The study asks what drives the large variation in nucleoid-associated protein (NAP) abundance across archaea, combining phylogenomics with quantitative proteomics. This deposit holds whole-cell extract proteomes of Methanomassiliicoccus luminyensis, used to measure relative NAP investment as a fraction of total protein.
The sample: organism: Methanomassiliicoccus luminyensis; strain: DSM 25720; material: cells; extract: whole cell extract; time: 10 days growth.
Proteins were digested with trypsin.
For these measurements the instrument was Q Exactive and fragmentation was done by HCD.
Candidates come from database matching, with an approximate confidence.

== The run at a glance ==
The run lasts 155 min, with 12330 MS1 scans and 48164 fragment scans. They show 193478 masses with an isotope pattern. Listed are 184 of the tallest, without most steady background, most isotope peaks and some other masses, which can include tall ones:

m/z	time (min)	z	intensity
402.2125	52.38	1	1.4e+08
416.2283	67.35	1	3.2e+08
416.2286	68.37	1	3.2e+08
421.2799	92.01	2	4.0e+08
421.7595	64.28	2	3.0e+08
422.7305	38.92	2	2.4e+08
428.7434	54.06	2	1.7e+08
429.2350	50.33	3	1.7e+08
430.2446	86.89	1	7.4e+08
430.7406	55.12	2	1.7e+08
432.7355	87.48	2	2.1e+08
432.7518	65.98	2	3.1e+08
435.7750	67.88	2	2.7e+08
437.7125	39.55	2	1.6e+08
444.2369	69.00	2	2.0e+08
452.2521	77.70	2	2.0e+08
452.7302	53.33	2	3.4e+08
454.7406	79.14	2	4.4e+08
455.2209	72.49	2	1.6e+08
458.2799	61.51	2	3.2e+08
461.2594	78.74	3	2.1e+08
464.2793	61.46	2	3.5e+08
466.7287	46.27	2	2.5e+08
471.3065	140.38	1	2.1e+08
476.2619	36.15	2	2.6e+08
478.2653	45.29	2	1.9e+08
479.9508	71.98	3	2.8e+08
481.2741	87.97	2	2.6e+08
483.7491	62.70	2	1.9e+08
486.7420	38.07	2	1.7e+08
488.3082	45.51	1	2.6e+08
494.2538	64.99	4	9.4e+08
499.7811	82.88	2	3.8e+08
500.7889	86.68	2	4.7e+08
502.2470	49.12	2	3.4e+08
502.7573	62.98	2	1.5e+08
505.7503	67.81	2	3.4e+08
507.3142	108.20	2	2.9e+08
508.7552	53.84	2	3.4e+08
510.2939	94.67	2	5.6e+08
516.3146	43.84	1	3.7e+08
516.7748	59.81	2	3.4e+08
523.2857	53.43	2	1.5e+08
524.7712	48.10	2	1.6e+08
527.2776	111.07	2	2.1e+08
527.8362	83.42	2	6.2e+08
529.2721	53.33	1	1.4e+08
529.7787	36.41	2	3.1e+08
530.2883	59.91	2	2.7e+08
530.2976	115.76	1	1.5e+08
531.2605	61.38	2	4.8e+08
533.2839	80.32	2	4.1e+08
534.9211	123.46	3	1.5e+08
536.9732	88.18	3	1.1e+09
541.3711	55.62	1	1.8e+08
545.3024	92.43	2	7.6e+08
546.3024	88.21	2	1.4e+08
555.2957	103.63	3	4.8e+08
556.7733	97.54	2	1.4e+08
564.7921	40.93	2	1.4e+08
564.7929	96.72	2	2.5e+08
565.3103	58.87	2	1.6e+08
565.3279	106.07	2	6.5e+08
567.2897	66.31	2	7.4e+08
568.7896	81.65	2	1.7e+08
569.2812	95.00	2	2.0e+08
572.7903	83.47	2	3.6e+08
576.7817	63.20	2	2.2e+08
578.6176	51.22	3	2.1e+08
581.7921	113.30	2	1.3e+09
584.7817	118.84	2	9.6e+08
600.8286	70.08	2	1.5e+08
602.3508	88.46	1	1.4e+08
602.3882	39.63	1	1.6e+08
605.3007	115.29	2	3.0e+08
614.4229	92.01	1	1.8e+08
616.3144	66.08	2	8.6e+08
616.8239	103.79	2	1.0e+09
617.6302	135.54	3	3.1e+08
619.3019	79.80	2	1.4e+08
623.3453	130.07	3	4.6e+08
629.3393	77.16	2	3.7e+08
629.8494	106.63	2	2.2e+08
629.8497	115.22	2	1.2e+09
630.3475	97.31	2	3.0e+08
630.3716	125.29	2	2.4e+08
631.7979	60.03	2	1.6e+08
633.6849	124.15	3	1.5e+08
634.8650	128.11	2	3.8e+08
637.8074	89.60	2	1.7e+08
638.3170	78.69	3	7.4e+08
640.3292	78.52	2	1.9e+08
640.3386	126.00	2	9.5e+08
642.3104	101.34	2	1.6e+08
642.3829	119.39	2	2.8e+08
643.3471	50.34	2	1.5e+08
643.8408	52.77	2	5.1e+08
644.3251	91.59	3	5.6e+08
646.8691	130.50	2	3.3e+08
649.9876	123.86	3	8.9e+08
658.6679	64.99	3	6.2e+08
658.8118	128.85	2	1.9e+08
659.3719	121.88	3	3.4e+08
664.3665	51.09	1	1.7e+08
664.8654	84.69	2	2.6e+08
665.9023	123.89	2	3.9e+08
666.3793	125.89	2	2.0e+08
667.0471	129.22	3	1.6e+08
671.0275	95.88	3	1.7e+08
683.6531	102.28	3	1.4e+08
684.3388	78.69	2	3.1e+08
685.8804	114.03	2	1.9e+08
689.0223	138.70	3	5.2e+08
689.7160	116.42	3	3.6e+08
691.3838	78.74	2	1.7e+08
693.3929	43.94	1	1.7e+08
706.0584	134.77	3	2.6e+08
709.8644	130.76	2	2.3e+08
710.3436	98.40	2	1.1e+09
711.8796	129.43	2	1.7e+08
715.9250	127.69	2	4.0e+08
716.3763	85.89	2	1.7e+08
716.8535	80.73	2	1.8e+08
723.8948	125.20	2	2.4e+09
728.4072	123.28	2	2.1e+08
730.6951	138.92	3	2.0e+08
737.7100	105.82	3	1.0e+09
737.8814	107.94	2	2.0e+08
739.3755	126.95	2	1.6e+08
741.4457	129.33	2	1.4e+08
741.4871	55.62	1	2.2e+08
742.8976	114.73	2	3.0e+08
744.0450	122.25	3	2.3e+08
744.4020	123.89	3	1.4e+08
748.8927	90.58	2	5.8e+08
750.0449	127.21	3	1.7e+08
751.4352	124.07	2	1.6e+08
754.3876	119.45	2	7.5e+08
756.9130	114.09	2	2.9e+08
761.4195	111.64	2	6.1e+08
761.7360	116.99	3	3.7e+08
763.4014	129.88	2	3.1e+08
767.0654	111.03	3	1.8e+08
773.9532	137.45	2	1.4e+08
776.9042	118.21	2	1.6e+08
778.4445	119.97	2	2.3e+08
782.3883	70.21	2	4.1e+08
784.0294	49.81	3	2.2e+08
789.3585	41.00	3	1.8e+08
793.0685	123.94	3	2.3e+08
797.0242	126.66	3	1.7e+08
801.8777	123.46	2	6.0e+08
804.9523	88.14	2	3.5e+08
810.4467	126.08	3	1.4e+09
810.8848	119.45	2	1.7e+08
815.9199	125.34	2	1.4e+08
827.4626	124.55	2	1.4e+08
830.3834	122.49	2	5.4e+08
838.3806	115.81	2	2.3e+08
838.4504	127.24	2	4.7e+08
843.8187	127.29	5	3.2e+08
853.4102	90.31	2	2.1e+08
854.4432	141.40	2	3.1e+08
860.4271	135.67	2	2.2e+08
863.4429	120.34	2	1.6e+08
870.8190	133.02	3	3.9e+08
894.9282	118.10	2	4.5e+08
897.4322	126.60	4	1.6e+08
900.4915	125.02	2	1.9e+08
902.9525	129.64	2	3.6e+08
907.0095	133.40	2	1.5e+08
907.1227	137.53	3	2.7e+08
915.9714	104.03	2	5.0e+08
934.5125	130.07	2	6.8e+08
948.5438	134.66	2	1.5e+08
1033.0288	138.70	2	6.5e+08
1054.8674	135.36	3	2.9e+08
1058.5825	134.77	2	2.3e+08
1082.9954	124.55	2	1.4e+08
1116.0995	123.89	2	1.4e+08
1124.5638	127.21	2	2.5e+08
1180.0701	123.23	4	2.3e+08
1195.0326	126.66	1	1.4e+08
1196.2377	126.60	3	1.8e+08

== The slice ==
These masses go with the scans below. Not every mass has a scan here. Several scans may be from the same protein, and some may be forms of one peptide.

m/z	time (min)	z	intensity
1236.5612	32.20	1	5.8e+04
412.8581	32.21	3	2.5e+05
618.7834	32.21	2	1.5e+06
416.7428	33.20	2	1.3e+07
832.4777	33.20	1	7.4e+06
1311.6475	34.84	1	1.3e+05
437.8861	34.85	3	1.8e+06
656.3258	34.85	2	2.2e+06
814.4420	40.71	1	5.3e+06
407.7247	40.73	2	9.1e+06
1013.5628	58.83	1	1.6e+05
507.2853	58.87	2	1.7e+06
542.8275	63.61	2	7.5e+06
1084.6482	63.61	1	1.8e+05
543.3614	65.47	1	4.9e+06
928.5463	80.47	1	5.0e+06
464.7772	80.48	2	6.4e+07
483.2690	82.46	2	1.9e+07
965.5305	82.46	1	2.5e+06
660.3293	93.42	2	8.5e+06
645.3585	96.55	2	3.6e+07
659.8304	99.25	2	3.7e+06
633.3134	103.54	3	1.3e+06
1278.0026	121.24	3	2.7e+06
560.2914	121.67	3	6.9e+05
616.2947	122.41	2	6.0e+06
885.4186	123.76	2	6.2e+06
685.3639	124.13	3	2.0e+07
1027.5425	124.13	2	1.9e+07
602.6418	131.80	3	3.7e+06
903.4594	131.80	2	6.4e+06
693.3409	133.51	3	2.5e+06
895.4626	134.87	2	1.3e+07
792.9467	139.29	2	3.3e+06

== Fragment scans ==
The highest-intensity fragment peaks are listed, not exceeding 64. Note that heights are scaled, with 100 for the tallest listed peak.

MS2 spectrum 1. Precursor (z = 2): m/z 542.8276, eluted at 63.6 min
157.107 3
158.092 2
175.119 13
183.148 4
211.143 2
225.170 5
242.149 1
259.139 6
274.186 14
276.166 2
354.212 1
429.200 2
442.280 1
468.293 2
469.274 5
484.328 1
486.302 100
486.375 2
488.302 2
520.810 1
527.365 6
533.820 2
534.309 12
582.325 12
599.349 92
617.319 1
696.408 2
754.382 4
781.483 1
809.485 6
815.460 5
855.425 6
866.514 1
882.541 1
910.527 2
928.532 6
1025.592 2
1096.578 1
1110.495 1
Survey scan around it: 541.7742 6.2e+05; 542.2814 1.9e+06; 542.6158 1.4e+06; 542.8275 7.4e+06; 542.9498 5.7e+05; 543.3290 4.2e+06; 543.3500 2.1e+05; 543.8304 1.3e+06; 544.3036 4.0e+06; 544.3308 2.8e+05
Best hit: RITIDPITR, probability 99%
Source protein: Methyl-viologen-reducing hydrogenase subunit A (MMINT_04840, R9T889, Methanomassiliicoccus intestinalis)
Peak annotations: y1-H2O (157.107), y1-NH3 (158.092), y1 (175.119), int(PI-CO) (183.148), int(PI) (211.143), y2-NH3 (259.139), y2 (276.166), b3-NH3 (354.212), y4-H2O (468.293), y4-NH3 (469.274), b4 (484.328), y4 (486.302), precursor-H2O²⁺ (533.820), precursor-NH3²⁺ (534.309), b5-NH3 (582.325), b5 (599.349), b6 (696.408), b7 (809.485), y7 (815.460), a8 (882.541), b8 (910.527)

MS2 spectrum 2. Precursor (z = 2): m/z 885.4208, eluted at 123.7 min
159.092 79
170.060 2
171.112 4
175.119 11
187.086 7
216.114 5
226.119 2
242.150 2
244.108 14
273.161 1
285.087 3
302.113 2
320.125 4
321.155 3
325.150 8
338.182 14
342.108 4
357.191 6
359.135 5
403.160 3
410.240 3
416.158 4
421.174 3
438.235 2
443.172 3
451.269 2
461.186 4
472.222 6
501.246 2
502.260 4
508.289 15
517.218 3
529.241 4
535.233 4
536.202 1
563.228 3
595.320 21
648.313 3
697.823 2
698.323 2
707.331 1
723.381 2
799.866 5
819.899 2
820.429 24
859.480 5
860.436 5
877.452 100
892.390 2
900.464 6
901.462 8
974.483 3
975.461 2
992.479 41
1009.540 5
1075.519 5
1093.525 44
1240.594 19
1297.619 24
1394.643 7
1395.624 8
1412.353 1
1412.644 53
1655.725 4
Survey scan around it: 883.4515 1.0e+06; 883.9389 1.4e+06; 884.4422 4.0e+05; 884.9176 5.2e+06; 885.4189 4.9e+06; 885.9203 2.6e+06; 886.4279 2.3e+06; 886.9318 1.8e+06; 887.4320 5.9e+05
Best hit: IGWNGFTDGPESGIYR picked at isotope +1, probability 99%
Source protein: Methyl-viologen-reducing hydrogenase subunit A (MMINT_04840, R9T889, Methanomassiliicoccus intestinalis)
Peak annotations: Imm-W (159.092), b2 (171.112), y1 (175.119), y2-NH3 (321.155), y2 (338.182), b3 (357.191), int(GFTD) (421.174), y3 (451.269), y4 (508.289), y5 (595.320), y13-H2O²⁺ (697.823), y13-H2O²⁺ iso1 (698.323), y6-NH3 (707.331), y14²⁺ (799.866), y8-H2O (860.436), y9-H2O (975.461), y13-H2O (1394.643), y13-NH3 (1395.624), y13 (1412.644)

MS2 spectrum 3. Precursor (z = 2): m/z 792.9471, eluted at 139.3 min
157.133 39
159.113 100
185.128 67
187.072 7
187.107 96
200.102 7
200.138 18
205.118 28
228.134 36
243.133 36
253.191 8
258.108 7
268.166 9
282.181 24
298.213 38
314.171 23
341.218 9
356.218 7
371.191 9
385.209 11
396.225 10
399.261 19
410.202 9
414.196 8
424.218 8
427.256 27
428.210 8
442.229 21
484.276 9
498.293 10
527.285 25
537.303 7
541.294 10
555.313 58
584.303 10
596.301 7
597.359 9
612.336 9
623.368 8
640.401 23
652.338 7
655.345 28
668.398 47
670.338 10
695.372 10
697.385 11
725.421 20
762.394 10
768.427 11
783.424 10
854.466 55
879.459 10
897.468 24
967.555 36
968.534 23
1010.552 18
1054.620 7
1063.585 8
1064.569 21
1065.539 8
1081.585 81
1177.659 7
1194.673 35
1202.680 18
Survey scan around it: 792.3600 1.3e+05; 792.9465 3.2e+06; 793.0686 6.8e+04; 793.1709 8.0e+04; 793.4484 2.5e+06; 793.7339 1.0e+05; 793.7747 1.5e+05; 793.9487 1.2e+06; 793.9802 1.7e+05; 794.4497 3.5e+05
Best hit: ALLEAGIGELNIVSVS, probability 99%
Source protein: arginine decarboxylase (MMINT_03300, R9T5C4, Methanomassiliicoccus intestinalis)
Peak annotations: a2 (157.133), b2 (185.128), int(GE) (187.072), y2-H2O (187.107), int(LN-CO) (200.138), y2 (205.118), int(LN) (228.134), int(LE) (243.133), int(EAG) (258.108), b3 (298.213), int(LEA) (314.171), int(LNI) (341.218), int(LLE) (356.218), int(LEAG) (371.191), a4 (399.261), int(GELN) (414.196), b4 (427.256), b5 (498.293), b6-H2O (537.303), b6 (555.313), a7 (640.401), b7 (668.398), b8 (725.421), b9 (854.466), b10 (967.555), b11-H2O (1063.585), b11-NH3 (1064.569), b11 (1081.585), b12 (1194.673)

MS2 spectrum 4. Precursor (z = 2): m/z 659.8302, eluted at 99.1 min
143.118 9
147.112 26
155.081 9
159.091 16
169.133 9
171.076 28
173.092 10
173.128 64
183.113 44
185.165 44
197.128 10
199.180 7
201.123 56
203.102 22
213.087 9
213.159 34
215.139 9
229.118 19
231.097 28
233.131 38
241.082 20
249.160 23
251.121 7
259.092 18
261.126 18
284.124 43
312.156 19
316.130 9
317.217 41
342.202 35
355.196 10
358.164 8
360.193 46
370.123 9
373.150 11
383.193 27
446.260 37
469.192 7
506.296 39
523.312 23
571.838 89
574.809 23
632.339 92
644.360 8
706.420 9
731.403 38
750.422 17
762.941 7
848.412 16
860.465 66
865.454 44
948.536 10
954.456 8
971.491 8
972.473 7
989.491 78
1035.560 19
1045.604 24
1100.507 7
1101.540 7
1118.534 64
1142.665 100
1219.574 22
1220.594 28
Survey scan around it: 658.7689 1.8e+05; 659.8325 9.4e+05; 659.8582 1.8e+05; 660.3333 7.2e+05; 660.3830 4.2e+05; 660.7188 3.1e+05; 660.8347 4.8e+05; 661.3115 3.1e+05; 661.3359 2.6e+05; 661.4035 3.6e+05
Best hit: VTEEEVWEGIK, probability 99%
Source protein: [methylamine--corrinoid protein] Co-methyltransferase (MMALV_11300, M9SIE1, Methanomethylophilus alvi)
Peak annotations: y1 (147.112), Imm-W (159.091), a2 (173.128), b2-H2O (183.113), b2 (201.123), b3-H2O (312.156), y3 (317.217), int(WEG) (373.150), y4 (446.260), y5 (632.339), y6 (731.403), y8-NH3 (972.473), y8 (989.491), y9 (1118.534), y10 (1219.574)

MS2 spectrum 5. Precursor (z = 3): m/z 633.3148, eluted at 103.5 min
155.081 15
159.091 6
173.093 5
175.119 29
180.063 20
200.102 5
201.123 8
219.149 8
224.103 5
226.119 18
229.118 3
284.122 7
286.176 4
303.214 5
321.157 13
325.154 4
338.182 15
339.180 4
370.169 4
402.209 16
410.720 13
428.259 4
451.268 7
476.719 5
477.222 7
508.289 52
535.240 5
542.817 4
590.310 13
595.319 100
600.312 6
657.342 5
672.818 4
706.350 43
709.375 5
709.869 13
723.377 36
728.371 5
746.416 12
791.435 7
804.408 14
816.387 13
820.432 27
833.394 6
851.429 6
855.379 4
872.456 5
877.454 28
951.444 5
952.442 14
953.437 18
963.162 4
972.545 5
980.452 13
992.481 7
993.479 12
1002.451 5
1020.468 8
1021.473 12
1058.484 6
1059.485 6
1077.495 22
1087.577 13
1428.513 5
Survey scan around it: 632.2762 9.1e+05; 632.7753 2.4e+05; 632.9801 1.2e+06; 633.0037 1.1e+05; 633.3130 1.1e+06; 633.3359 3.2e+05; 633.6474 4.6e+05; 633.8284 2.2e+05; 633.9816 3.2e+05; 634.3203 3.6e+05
Best hit: KIGWN[Deamidated]GFTDGPESGIYR, probability 90%
Source protein: Methyl-viologen-reducing hydrogenase subunit A (MMINT_04840, R9T889, Methanomassiliicoccus intestinalis)
Peak annotations: int(GP) (155.081), Imm-W (159.091), y1 (175.119), int(GPE) (284.122), y2-NH3 (321.157), y2 (338.182), y7-H2O²⁺ (402.209), y3 (451.268), y4 (508.289), y5 (595.319), b5 (600.312), b6 (657.342), y6-H2O (706.350), b7 (804.408), a9 (992.481), y9 (993.479), b9-H2O (1002.451), b9 (1020.468), b10-H2O (1059.485), b10 (1077.495)

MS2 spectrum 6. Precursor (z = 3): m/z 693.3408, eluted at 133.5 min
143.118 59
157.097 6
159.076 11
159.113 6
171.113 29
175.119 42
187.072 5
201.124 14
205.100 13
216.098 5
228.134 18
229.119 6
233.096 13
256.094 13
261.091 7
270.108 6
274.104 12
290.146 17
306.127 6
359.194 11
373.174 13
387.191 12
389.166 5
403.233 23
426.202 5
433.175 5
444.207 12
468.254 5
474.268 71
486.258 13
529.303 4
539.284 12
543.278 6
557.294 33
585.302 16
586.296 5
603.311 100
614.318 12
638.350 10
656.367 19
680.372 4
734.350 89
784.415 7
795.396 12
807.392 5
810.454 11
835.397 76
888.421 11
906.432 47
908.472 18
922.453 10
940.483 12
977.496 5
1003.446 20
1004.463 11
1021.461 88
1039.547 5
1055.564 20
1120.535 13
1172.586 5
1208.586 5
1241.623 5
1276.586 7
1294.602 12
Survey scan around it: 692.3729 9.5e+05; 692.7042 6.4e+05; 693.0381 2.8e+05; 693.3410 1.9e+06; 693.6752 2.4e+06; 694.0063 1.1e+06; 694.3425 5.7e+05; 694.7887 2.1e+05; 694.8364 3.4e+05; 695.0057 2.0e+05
Best hit: no confident match

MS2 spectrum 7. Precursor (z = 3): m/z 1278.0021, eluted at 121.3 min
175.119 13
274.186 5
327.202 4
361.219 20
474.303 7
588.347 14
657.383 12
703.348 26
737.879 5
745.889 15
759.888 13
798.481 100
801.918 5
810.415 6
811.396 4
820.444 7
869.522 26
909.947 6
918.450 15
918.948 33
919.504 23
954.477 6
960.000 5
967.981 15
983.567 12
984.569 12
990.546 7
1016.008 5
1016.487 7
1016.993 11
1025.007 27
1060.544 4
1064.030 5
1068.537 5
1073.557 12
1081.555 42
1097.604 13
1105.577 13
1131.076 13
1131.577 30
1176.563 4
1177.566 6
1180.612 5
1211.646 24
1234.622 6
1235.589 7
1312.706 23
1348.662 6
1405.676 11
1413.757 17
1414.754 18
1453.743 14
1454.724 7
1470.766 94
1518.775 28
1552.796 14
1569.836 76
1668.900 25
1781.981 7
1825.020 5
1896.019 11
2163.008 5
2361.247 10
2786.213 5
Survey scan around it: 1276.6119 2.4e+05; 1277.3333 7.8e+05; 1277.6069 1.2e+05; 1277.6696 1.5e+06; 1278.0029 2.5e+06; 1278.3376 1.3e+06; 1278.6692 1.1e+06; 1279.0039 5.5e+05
Best hit: GVLIHHYVADEDGITTDVNLVVGTTNNNAPINLSVR picked at isotope +1, probability 90%
Source protein: Methyl-viologen-reducing hydrogenase subunit A (MMINT_04840, R9T889, Methanomassiliicoccus intestinalis)
Peak annotations: y1 (175.119), y2 (274.186), int(VNL) (327.202), y3 (361.219), y4 (474.303), y5 (588.347), b6 (657.383), y7 (798.481), b7 (820.444), y8 (869.522), b17-H2O²⁺ (909.947), b17²⁺ (918.948), b8 (919.504), y9 (983.567), y9 iso1 (984.569), b9 (990.546), b19-H2O²⁺ (1016.487), b19-NH3²⁺ (1016.993), y10 (1097.604), b10 (1105.577), b21²⁺ (1131.577), y11 (1211.646), b11 (1234.622), y12 (1312.706), y13 (1413.757), y13 iso1 (1414.754), y14-NH3 (1453.743), y14 (1470.766), y15-NH3 (1552.796), y15 (1569.836), y16 (1668.900), y17 (1781.981), y18 (1896.019)

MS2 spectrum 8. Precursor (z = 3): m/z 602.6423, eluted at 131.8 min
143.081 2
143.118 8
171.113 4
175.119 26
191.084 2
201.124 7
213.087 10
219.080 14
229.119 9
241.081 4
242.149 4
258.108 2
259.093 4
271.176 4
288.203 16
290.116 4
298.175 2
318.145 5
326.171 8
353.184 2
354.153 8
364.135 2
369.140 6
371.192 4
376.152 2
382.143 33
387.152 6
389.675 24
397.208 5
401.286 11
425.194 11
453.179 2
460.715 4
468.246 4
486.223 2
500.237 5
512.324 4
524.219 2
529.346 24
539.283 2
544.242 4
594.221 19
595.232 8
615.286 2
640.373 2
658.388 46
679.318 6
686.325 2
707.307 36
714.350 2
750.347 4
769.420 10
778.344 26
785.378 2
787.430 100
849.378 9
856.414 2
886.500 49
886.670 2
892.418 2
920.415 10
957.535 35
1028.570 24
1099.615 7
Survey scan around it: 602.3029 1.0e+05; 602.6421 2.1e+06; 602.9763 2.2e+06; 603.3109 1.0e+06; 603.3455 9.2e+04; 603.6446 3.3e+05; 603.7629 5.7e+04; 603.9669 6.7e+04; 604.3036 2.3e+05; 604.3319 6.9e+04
Best hit: no peptide assigned

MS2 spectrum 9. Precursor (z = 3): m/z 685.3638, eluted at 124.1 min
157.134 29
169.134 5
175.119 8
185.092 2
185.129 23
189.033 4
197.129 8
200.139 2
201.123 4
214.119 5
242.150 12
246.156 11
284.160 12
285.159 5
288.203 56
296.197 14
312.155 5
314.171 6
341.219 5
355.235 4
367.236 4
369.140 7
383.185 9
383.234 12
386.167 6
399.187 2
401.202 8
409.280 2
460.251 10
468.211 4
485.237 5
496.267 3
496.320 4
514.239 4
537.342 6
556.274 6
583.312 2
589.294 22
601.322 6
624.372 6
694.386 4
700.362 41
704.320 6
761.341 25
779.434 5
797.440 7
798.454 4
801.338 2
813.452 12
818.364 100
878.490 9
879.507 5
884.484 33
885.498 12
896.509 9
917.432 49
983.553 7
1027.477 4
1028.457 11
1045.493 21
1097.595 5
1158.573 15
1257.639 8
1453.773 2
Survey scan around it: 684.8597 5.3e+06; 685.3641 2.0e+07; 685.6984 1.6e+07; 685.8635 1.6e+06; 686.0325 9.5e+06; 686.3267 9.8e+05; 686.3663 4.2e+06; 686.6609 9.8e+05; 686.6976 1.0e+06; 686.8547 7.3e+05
Best hit: no reliable match

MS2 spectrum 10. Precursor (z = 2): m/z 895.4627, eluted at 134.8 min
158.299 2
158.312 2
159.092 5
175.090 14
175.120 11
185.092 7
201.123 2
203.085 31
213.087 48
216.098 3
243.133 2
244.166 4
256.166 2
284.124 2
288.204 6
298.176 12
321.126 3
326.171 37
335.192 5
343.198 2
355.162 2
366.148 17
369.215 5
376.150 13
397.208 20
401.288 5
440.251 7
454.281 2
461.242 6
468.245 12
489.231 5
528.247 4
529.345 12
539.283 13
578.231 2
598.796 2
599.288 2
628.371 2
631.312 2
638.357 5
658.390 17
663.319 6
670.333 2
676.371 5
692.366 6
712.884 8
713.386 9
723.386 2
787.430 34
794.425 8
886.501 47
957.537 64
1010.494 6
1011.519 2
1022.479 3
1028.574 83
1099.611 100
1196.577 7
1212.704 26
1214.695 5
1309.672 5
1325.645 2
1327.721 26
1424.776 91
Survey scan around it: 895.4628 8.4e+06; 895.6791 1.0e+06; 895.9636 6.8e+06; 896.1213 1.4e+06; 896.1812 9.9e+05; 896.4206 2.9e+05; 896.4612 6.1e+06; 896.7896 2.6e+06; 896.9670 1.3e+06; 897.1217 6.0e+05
Best hit: no reliable match

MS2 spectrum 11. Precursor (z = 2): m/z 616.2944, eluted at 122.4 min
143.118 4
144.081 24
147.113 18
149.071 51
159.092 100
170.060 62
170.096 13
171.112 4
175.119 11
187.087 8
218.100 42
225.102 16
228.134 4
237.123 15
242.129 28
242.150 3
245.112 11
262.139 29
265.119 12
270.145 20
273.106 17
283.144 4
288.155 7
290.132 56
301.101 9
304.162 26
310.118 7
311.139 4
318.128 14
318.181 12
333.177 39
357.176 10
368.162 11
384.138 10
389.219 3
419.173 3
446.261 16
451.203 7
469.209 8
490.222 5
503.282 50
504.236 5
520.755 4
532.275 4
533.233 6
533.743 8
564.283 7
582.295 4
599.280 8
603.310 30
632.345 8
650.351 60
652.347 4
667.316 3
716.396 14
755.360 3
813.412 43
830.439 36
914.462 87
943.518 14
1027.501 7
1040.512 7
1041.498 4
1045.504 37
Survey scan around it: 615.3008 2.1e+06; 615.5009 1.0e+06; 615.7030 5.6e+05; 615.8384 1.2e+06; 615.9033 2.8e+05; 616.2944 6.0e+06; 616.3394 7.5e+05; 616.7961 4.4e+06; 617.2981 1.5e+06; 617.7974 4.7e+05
Best hit: WMTYFGLADK, probability 99%
Source protein: Periplasmic binding protein (MMINT_05680, R9T983, Methanomassiliicoccus intestinalis)
Peak annotations: int(GL-CO) (143.118), y1 (147.113), Imm-W (159.092), int(GL) (171.112), int(TY-CO) (237.123), int(GLA) (242.150), y2-NH3 (245.112), y2 (262.139), int(TY) (265.119), int(YF-CO) (283.144), a2 (290.132), int(YF) (311.139), b2 (318.128), int(FGL) (318.181), y3 (333.177), int(GLAD) (357.176), int(YFG) (368.162), int(FGLA) (389.219), b3 (419.173), y4 (446.261), int(TYFG) (469.209), y5 (503.282), y6-H2O (632.345), y6 (650.351), y7 (813.412), y8 (914.462), y9 (1045.504)

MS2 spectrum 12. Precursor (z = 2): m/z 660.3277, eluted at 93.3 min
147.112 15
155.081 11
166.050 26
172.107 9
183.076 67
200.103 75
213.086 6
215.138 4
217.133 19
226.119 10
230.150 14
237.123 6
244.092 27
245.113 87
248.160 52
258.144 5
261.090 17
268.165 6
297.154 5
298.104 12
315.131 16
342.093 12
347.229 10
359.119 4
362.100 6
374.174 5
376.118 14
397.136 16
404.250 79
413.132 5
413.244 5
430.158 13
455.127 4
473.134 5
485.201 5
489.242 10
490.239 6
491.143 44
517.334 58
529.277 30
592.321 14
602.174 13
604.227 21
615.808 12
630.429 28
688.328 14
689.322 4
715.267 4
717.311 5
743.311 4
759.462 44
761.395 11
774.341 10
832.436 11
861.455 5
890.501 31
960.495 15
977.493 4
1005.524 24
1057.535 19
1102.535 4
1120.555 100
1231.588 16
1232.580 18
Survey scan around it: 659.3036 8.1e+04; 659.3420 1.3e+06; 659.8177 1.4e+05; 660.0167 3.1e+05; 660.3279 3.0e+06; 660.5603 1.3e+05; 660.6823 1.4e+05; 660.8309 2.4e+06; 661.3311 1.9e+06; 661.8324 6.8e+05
Best hit: no confident match

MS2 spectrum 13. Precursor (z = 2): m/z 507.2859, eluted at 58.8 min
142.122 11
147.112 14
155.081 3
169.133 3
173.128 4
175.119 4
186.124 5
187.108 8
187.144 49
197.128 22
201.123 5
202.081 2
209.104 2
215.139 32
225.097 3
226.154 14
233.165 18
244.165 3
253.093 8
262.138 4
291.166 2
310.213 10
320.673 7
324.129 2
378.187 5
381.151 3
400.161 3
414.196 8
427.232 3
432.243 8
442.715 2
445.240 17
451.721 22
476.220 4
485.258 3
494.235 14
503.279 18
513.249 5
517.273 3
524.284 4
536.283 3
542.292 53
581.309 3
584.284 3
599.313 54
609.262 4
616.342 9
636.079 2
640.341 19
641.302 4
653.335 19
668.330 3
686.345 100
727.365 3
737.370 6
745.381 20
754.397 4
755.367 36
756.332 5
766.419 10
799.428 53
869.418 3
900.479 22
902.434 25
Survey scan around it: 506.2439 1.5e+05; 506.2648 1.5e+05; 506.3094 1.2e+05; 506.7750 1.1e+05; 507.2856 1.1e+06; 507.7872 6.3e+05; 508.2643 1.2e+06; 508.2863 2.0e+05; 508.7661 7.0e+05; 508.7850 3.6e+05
Best hit: ITISGPPGSGK, probability 99%
Source protein: Cytidylate kinase (cmk, R9T5K1, Methanomassiliicoccus intestinalis)
Peak annotations: y1 (147.112), int(GP) (155.081), int(IS-CO) (173.128), y2-H2O (186.124), y2-NH3 (187.108), a2 (187.144), b2-H2O (197.128), int(IS) (201.123), int(GSG) (202.081), b2 (215.139), y3 (291.166), b3-H2O (310.213), y5-H2O (427.232), y5 (445.240), y6-H2O (524.284), y6 (542.292), y7-H2O (581.309), y7 (599.313), y8-H2O (668.330), y8 (686.345), y9 (799.428), y10 (900.479)

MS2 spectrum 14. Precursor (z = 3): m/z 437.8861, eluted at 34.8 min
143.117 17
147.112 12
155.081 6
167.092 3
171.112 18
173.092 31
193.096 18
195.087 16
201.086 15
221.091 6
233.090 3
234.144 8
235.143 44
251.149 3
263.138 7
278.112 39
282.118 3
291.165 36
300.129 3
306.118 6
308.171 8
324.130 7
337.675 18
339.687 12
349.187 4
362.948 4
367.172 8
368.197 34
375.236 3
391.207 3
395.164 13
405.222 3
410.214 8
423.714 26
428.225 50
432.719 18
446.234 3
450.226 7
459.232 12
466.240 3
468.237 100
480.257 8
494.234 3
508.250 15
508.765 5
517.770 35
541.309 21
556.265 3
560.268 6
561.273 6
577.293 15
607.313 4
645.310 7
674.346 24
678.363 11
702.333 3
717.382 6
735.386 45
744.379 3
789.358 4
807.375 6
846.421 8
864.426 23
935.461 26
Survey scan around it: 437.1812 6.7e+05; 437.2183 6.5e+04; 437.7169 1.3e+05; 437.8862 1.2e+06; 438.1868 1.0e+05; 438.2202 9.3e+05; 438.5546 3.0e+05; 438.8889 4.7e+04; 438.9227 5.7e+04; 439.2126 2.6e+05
Best hit: GGYVAEGHIHGSK, probability 99%
Source protein: arginine decarboxylase (MMINT_03300, R9T5C4, Methanomassiliicoccus intestinalis)
Peak annotations: int(VA-CO) (143.117), y1 (147.112), int(GH-CO) (167.092), int(VA) (171.112), int(AE-CO) (173.092), int(GY-CO) (193.096), int(GH) (195.087), int(AE) (201.086), int(GY) (221.091), y2 (234.144), int(YV-CO) (235.143), int(HI) (251.149), int(YV) (263.138), b3 (278.112), int(HGS) (282.118), y3 (291.165), int(EGH-H2O) (306.118), int(GHI) (308.171), int(EGH) (324.130), y6²⁺ (339.687), y7²⁺ (368.197), int(AEGH) (395.164), y4-H2O (410.214), y8-H2O²⁺ (423.714), y4 (428.225), y8²⁺ (432.719), y9-H2O²⁺ (459.232), y9²⁺ (468.237), y10-H2O²⁺ (508.765), y10²⁺ (517.770), y5 (541.309), y6 (678.363), y7-H2O (717.382), y7 (735.386), y8-H2O (846.421), y8 (864.426), y9 (935.461)

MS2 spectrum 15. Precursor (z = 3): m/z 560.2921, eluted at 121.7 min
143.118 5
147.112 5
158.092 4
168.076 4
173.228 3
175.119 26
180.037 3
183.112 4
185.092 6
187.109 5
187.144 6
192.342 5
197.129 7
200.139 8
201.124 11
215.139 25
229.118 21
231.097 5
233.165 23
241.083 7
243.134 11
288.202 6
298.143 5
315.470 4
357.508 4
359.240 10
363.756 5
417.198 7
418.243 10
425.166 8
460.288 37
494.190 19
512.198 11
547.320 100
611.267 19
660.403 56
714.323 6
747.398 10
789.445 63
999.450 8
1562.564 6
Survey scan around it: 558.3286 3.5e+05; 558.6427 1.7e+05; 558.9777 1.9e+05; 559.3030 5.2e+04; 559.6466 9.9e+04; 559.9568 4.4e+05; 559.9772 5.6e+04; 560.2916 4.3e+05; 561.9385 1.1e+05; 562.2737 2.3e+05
Best hit: EETTSVEIEISTALR picked at isotope +1, probability 99%
Source protein: Transcriptional regulator, TrmB (MMINT_05580, R9T5S4, Methanomassiliicoccus intestinalis)
Peak annotations: y1-NH3 (158.092), y1 (175.119), int(IS-H2O) (183.112), int(SV) (187.109), int(IS) (201.124), int(EI-CO) (215.139), int(VE) (229.118), a2 (231.097), b2-H2O (241.083), int(EI) (243.134), y2 (288.202), y3 (359.240), int(TSVE) (417.198), y4 (460.288), y5 (547.320), y6 (660.403), y7 (789.445)

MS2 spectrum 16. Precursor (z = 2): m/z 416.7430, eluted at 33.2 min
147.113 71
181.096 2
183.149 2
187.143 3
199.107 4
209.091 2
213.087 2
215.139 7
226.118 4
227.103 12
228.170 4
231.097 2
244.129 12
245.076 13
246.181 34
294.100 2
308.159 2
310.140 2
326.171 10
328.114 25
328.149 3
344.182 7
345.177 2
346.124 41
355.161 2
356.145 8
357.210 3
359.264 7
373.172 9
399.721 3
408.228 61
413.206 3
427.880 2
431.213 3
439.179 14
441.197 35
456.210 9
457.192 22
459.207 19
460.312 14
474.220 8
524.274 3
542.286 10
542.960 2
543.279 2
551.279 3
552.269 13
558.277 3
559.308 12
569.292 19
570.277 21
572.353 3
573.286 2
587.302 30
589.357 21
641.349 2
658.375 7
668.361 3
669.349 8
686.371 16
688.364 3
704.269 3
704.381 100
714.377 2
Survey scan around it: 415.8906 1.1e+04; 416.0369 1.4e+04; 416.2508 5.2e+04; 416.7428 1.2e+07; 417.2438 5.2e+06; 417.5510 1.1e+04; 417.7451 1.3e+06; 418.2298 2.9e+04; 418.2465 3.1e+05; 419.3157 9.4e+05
Best hit: KDETLVK, probability 99%
Source protein: Transcriptional regulator, TrmB (MMINT_05580, R9T5S4, Methanomassiliicoccus intestinalis)
Peak annotations: y1 (147.113), int(TL-CO) (187.143), int(ET-H2O) (213.087), int(TL) (215.139), b2-H2O (226.118), b2-NH3 (227.103), y2-H2O (228.170), int(ET) (231.097), b2 (244.129), int(DE) (245.076), y2 (246.181), int(DET-H2O) (328.114), y6-NH3²⁺ (344.182), a3 (345.177), int(DET) (346.124), b3-H2O (355.161), b3-NH3 (356.145), y3 (359.264), b3 (373.172), precursor-NH3²⁺ (408.228), b4-H2O (456.210), b4-NH3 (457.192), int(DETL) (459.207), y4 (460.312), b4 (474.220), a5 (559.308), b5-H2O (569.292), b5-NH3 (570.277), b5 (587.302), y5 (589.357), a6 (658.375), b6-H2O (668.361), b6-NH3 (669.349), b6 (686.371), y6 (704.381)

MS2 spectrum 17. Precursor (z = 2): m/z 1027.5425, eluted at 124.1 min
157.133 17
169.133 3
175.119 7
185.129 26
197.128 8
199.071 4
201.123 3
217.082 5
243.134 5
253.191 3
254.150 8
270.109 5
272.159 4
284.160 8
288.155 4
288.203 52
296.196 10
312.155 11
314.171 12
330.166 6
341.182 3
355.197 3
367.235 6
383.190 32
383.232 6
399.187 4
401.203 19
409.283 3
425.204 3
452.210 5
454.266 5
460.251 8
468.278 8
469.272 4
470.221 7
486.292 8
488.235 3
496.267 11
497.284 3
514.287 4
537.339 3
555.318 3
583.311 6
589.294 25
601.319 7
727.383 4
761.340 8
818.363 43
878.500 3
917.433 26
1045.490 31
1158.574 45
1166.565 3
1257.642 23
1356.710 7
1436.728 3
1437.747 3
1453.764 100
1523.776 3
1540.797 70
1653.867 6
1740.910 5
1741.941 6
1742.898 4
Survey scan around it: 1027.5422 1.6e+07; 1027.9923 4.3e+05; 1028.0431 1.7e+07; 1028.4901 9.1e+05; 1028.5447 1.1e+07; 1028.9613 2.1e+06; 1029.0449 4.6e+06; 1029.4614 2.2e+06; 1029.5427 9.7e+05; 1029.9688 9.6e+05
Best hit: no peptide assigned

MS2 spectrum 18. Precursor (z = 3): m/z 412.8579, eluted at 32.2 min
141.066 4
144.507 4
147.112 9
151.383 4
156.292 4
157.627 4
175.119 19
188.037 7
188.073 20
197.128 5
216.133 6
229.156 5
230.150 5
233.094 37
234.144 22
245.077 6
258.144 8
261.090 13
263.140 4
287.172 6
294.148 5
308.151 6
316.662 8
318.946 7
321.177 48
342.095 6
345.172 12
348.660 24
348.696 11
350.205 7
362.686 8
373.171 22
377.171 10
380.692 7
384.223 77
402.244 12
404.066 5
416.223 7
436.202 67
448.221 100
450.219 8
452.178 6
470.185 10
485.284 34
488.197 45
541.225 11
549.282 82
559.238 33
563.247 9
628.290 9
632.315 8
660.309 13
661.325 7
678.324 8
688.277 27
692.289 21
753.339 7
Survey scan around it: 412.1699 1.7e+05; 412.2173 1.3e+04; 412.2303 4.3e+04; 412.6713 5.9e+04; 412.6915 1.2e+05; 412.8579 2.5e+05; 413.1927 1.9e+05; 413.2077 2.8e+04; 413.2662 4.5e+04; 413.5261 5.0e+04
Best hit: KEDDAELDSSK, probability 99%
Source protein: Tyrosine--tRNA ligase (tyrS, R9T5H3, Methanomassiliicoccus intestinalis)
Peak annotations: y1 (147.112), y2-H2O (216.133), a2 (230.150), y2 (234.144), int(ED) (245.077), b2 (258.144), y3 (321.177), a3 (345.172), b3 (373.171), y4 (436.202), b4-H2O (470.185), b4 (488.197), b5-H2O (541.225), y5 (549.282), b5 (559.238), y6 (678.324), b6 (688.277)

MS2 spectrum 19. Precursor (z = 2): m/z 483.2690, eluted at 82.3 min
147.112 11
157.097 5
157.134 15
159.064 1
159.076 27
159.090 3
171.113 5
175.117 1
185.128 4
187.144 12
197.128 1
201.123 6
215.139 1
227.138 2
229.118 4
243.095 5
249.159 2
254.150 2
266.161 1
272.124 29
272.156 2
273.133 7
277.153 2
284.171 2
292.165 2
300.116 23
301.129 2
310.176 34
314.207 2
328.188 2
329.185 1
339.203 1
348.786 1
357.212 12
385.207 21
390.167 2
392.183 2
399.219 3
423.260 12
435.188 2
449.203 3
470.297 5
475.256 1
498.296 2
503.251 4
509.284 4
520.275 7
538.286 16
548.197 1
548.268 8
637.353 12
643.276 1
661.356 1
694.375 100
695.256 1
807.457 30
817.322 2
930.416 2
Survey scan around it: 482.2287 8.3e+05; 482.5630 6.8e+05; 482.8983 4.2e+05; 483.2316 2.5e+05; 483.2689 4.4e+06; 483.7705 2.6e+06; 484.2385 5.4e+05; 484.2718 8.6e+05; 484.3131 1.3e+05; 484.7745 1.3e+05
Best hit: SAIGVDLYK, probability 99%
Source protein: A-type ATP synthase subunit F (atpF, R9T3J0, Methanomassiliicoccus intestinalis)
Peak annotations: y1 (147.112), int(GV) (157.097), int(AI-CO) (157.134), b2 (159.076), int(IG) (171.113), int(AI) (185.128), int(DL-CO) (201.123), int(DL) (229.118), int(LY-CO) (249.159), b3-H2O (254.150), int(GVD) (272.124), int(LY) (277.153), y2-H2O (292.165), y2 (310.176), int(VDL) (328.188), b4 (329.185), int(IGVD) (385.207), int(DLY) (392.183), y3 (423.260), y4-H2O (520.275), y4 (538.286), y5 (637.353), y6 (694.375), y7 (807.457)

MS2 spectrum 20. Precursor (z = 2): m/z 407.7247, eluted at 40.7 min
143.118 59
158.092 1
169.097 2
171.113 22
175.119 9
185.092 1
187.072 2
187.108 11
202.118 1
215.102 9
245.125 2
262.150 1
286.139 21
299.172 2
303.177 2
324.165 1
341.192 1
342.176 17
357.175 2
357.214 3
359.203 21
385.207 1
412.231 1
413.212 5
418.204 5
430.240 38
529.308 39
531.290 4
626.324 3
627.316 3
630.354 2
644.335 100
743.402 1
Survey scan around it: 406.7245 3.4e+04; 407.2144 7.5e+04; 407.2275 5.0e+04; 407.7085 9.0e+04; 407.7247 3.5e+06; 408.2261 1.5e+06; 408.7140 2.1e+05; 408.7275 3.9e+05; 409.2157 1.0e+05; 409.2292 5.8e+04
Best hit: AVDVAPSR, probability 99%
Source protein: Small ribosomal subunit protein uS7 (rps7, A0A1N5SNB1, Cuniculiplasma divulgatum)
Peak annotations: a2 (143.118), y1-NH3 (158.092), int(AP) (169.097), b2 (171.113), y1 (175.119), int(PS) (185.092), int(VD-CO) (187.108), int(VD) (215.102), y2-NH3 (245.125), y2 (262.150), b3 (286.139), y3-H2O (341.192), y3-NH3 (342.176), a4 (357.214), y3 (359.203), b4 (385.207), y4-H2O (412.231), y4-NH3 (413.212), y4 (430.240), y5 (529.308), y6-H2O (626.324), y6 (644.335), y7 (743.402)

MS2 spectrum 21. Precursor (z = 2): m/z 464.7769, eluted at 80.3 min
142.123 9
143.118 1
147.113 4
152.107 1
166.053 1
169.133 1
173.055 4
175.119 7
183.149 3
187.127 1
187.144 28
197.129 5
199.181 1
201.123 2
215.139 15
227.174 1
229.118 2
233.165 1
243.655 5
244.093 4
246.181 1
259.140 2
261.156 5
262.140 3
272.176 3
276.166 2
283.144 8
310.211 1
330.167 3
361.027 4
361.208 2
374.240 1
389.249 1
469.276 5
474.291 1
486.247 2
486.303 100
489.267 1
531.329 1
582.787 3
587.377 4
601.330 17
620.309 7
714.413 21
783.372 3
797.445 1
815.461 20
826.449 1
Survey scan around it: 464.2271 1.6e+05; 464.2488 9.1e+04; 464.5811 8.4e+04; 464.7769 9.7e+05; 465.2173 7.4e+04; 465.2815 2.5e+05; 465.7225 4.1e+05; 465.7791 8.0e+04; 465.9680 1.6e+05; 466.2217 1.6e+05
Relative to scan 1, this peptide measures about 156.10 Da lighter. Recurring here: that scan's y1, y2, y4 and y7.
Best hit: ITIDPITR, probability 99%
Source protein: Methyl-viologen-reducing hydrogenase subunit A (MMINT_04840, R9T889, Methanomassiliicoccus intestinalis)
Peak annotations: y1 (175.119), a2 (187.144), b2-H2O (197.129), int(ID-CO) (201.123), b2 (215.139), int(ID) (229.118), y4²⁺ (243.655), y2-NH3 (259.140), y2 (276.166), b3-H2O (310.211), int(TID) (330.167), y3 (389.249), y4-NH3 (469.276), y4 (486.303), y5 (601.330), y6 (714.413), y7-H2O (797.445), y7 (815.461)

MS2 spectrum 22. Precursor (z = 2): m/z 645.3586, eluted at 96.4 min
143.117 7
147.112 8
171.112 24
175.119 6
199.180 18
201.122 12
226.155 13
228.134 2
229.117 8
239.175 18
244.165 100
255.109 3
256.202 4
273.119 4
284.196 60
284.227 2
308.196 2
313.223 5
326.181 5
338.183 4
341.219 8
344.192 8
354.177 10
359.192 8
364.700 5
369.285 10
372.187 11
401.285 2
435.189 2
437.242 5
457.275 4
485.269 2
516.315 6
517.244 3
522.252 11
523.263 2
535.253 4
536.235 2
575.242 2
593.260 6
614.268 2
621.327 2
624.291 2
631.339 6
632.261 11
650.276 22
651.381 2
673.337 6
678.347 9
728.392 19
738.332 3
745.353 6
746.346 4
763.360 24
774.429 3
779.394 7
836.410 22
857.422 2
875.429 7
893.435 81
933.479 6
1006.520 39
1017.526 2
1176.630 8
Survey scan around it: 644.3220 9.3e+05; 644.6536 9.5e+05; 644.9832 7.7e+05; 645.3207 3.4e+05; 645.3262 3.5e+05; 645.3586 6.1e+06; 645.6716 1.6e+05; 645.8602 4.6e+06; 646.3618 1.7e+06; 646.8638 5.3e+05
Best hit: IGIIGGTGVYPDK, probability 75%; else IGIIGGTGVYDPK, probability 25%
Source protein: S-methyl-5'-thioadenosine phosphorylase (mtnP, R9T7U6, Methanomassiliicoccus intestinalis), if the peptide is right
Peak annotations for the first candidate: a2 (143.117), y1 (147.112), b2 (171.112), int(IGG) (228.134), a3 (256.202), int(GGTG) (273.119), b3 (284.196), int(GIIG) (341.219), y3 (359.192), y4 (522.252), y5 (621.327), b8-H2O (651.381), y6 (678.347), y7 (779.394), y8 (836.410), y9-H2O (875.429), y9 (893.435), y10 (1006.520), y12 (1176.630)

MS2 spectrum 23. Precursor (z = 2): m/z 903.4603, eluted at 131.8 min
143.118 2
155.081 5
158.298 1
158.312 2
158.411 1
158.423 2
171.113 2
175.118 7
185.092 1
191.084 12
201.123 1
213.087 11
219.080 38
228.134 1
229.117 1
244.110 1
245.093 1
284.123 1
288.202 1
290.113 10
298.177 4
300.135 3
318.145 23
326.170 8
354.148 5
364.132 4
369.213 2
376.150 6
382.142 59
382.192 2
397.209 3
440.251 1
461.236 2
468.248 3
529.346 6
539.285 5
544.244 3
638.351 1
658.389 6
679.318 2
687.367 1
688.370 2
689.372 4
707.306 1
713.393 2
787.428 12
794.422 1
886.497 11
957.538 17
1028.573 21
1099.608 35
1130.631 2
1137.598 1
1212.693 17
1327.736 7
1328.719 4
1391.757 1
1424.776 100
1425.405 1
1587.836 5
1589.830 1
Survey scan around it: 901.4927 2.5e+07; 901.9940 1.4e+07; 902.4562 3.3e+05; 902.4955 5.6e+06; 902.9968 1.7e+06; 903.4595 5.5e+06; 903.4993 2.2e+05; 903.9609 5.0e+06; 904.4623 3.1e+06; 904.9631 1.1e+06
Best hit: unidentified

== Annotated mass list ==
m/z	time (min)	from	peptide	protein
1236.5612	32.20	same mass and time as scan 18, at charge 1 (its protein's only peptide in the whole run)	KEDDAELDSSK	tyrS (rests on one peptide)
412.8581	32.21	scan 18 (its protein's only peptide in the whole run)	KEDDAELDSSK	tyrS (rests on one peptide)
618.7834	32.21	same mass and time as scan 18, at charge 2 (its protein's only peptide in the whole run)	KEDDAELDSSK	tyrS (rests on one peptide)
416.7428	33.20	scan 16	KDETLVK	Transcriptional regulator, TrmB (R9T5S4)
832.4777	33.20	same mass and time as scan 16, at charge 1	KDETLVK	Transcriptional regulator, TrmB (R9T5S4)
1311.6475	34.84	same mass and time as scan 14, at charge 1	GGYVAEGHIHGSK	arginine decarboxylase (R9T5C4)
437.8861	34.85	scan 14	GGYVAEGHIHGSK	arginine decarboxylase (R9T5C4)
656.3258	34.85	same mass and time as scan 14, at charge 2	GGYVAEGHIHGSK	arginine decarboxylase (R9T5C4)
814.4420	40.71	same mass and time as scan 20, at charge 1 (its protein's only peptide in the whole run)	AVDVAPSR	rps7 (rests on one peptide)
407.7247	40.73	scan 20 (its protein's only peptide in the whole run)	AVDVAPSR	rps7 (rests on one peptide)
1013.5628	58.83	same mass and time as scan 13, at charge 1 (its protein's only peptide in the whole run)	ITISGPPGSGK	cmk (rests on one peptide)
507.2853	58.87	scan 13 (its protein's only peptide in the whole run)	ITISGPPGSGK	cmk (rests on one peptide)
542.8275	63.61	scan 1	RITIDPITR	Methyl-viologen-reducing hydrogenase subunit A (R9T889)
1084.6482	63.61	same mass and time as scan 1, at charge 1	RITIDPITR	Methyl-viologen-reducing hydrogenase subunit A (R9T889)
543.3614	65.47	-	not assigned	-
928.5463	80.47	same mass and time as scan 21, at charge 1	ITIDPITR	Methyl-viologen-reducing hydrogenase subunit A (R9T889)
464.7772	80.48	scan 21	ITIDPITR	Methyl-viologen-reducing hydrogenase subunit A (R9T889)
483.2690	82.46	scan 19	SAIGVDLYK	atpF
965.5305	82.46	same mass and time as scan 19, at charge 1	SAIGVDLYK	atpF
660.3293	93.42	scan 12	not assigned	-
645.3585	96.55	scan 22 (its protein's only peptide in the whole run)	IGIIGGTGVYPDK (uncertain)	mtnP, if the peptide is right (rests on one peptide)
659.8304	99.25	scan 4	VTEEEVWEGIK	[methylamine--corrinoid protein] Co-methyltransferase (M9SIE1)
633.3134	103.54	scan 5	KIGWN[Deamidated]GFTDGPESGIYR	Methyl-viologen-reducing hydrogenase subunit A (R9T889)
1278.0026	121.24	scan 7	GVLIHHYVADEDGITTDVNLVVGTTNNNAPINLSVR picked at isotope +1	Methyl-viologen-reducing hydrogenase subunit A (R9T889)
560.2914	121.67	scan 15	EETTSVEIEISTALR picked at isotope +1	Transcriptional regulator, TrmB (R9T5S4)
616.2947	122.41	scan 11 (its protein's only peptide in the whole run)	WMTYFGLADK	Periplasmic binding protein (R9T983) (rests on one peptide)
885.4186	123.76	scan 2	IGWNGFTDGPESGIYR picked at isotope +1	Methyl-viologen-reducing hydrogenase subunit A (R9T889)
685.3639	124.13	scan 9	not assigned	-
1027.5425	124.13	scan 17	not assigned	-
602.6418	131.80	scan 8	not assigned	-
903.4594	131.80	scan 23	not assigned	-
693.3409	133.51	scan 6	not assigned	-
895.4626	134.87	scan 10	not assigned	-
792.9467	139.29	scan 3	ALLEAGIGELNIVSVS	arginine decarboxylase (R9T5C4)

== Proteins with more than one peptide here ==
- Scans 1, 2, 5, 7 and 21: 5 peptides of Methyl-viologen-reducing hydrogenase subunit A (MMINT_04840, R9T889, Methanomassiliicoccus intestinalis). These scans cover residues 17-25, 299-315 and 407-442 of its 504 residues.
- Scans 3 and 14: 2 peptides of arginine decarboxylase (MMINT_03300, R9T5C4, Methanomassiliicoccus intestinalis). These scans cover residues 60-75 and 125-137 of its 188 residues.
- Scans 15 and 16: 2 peptides of Transcriptional regulator, TrmB (MMINT_05580, R9T5S4, Methanomassiliicoccus intestinalis). These scans cover residues 9-15 and 37-51 of its 123 residues.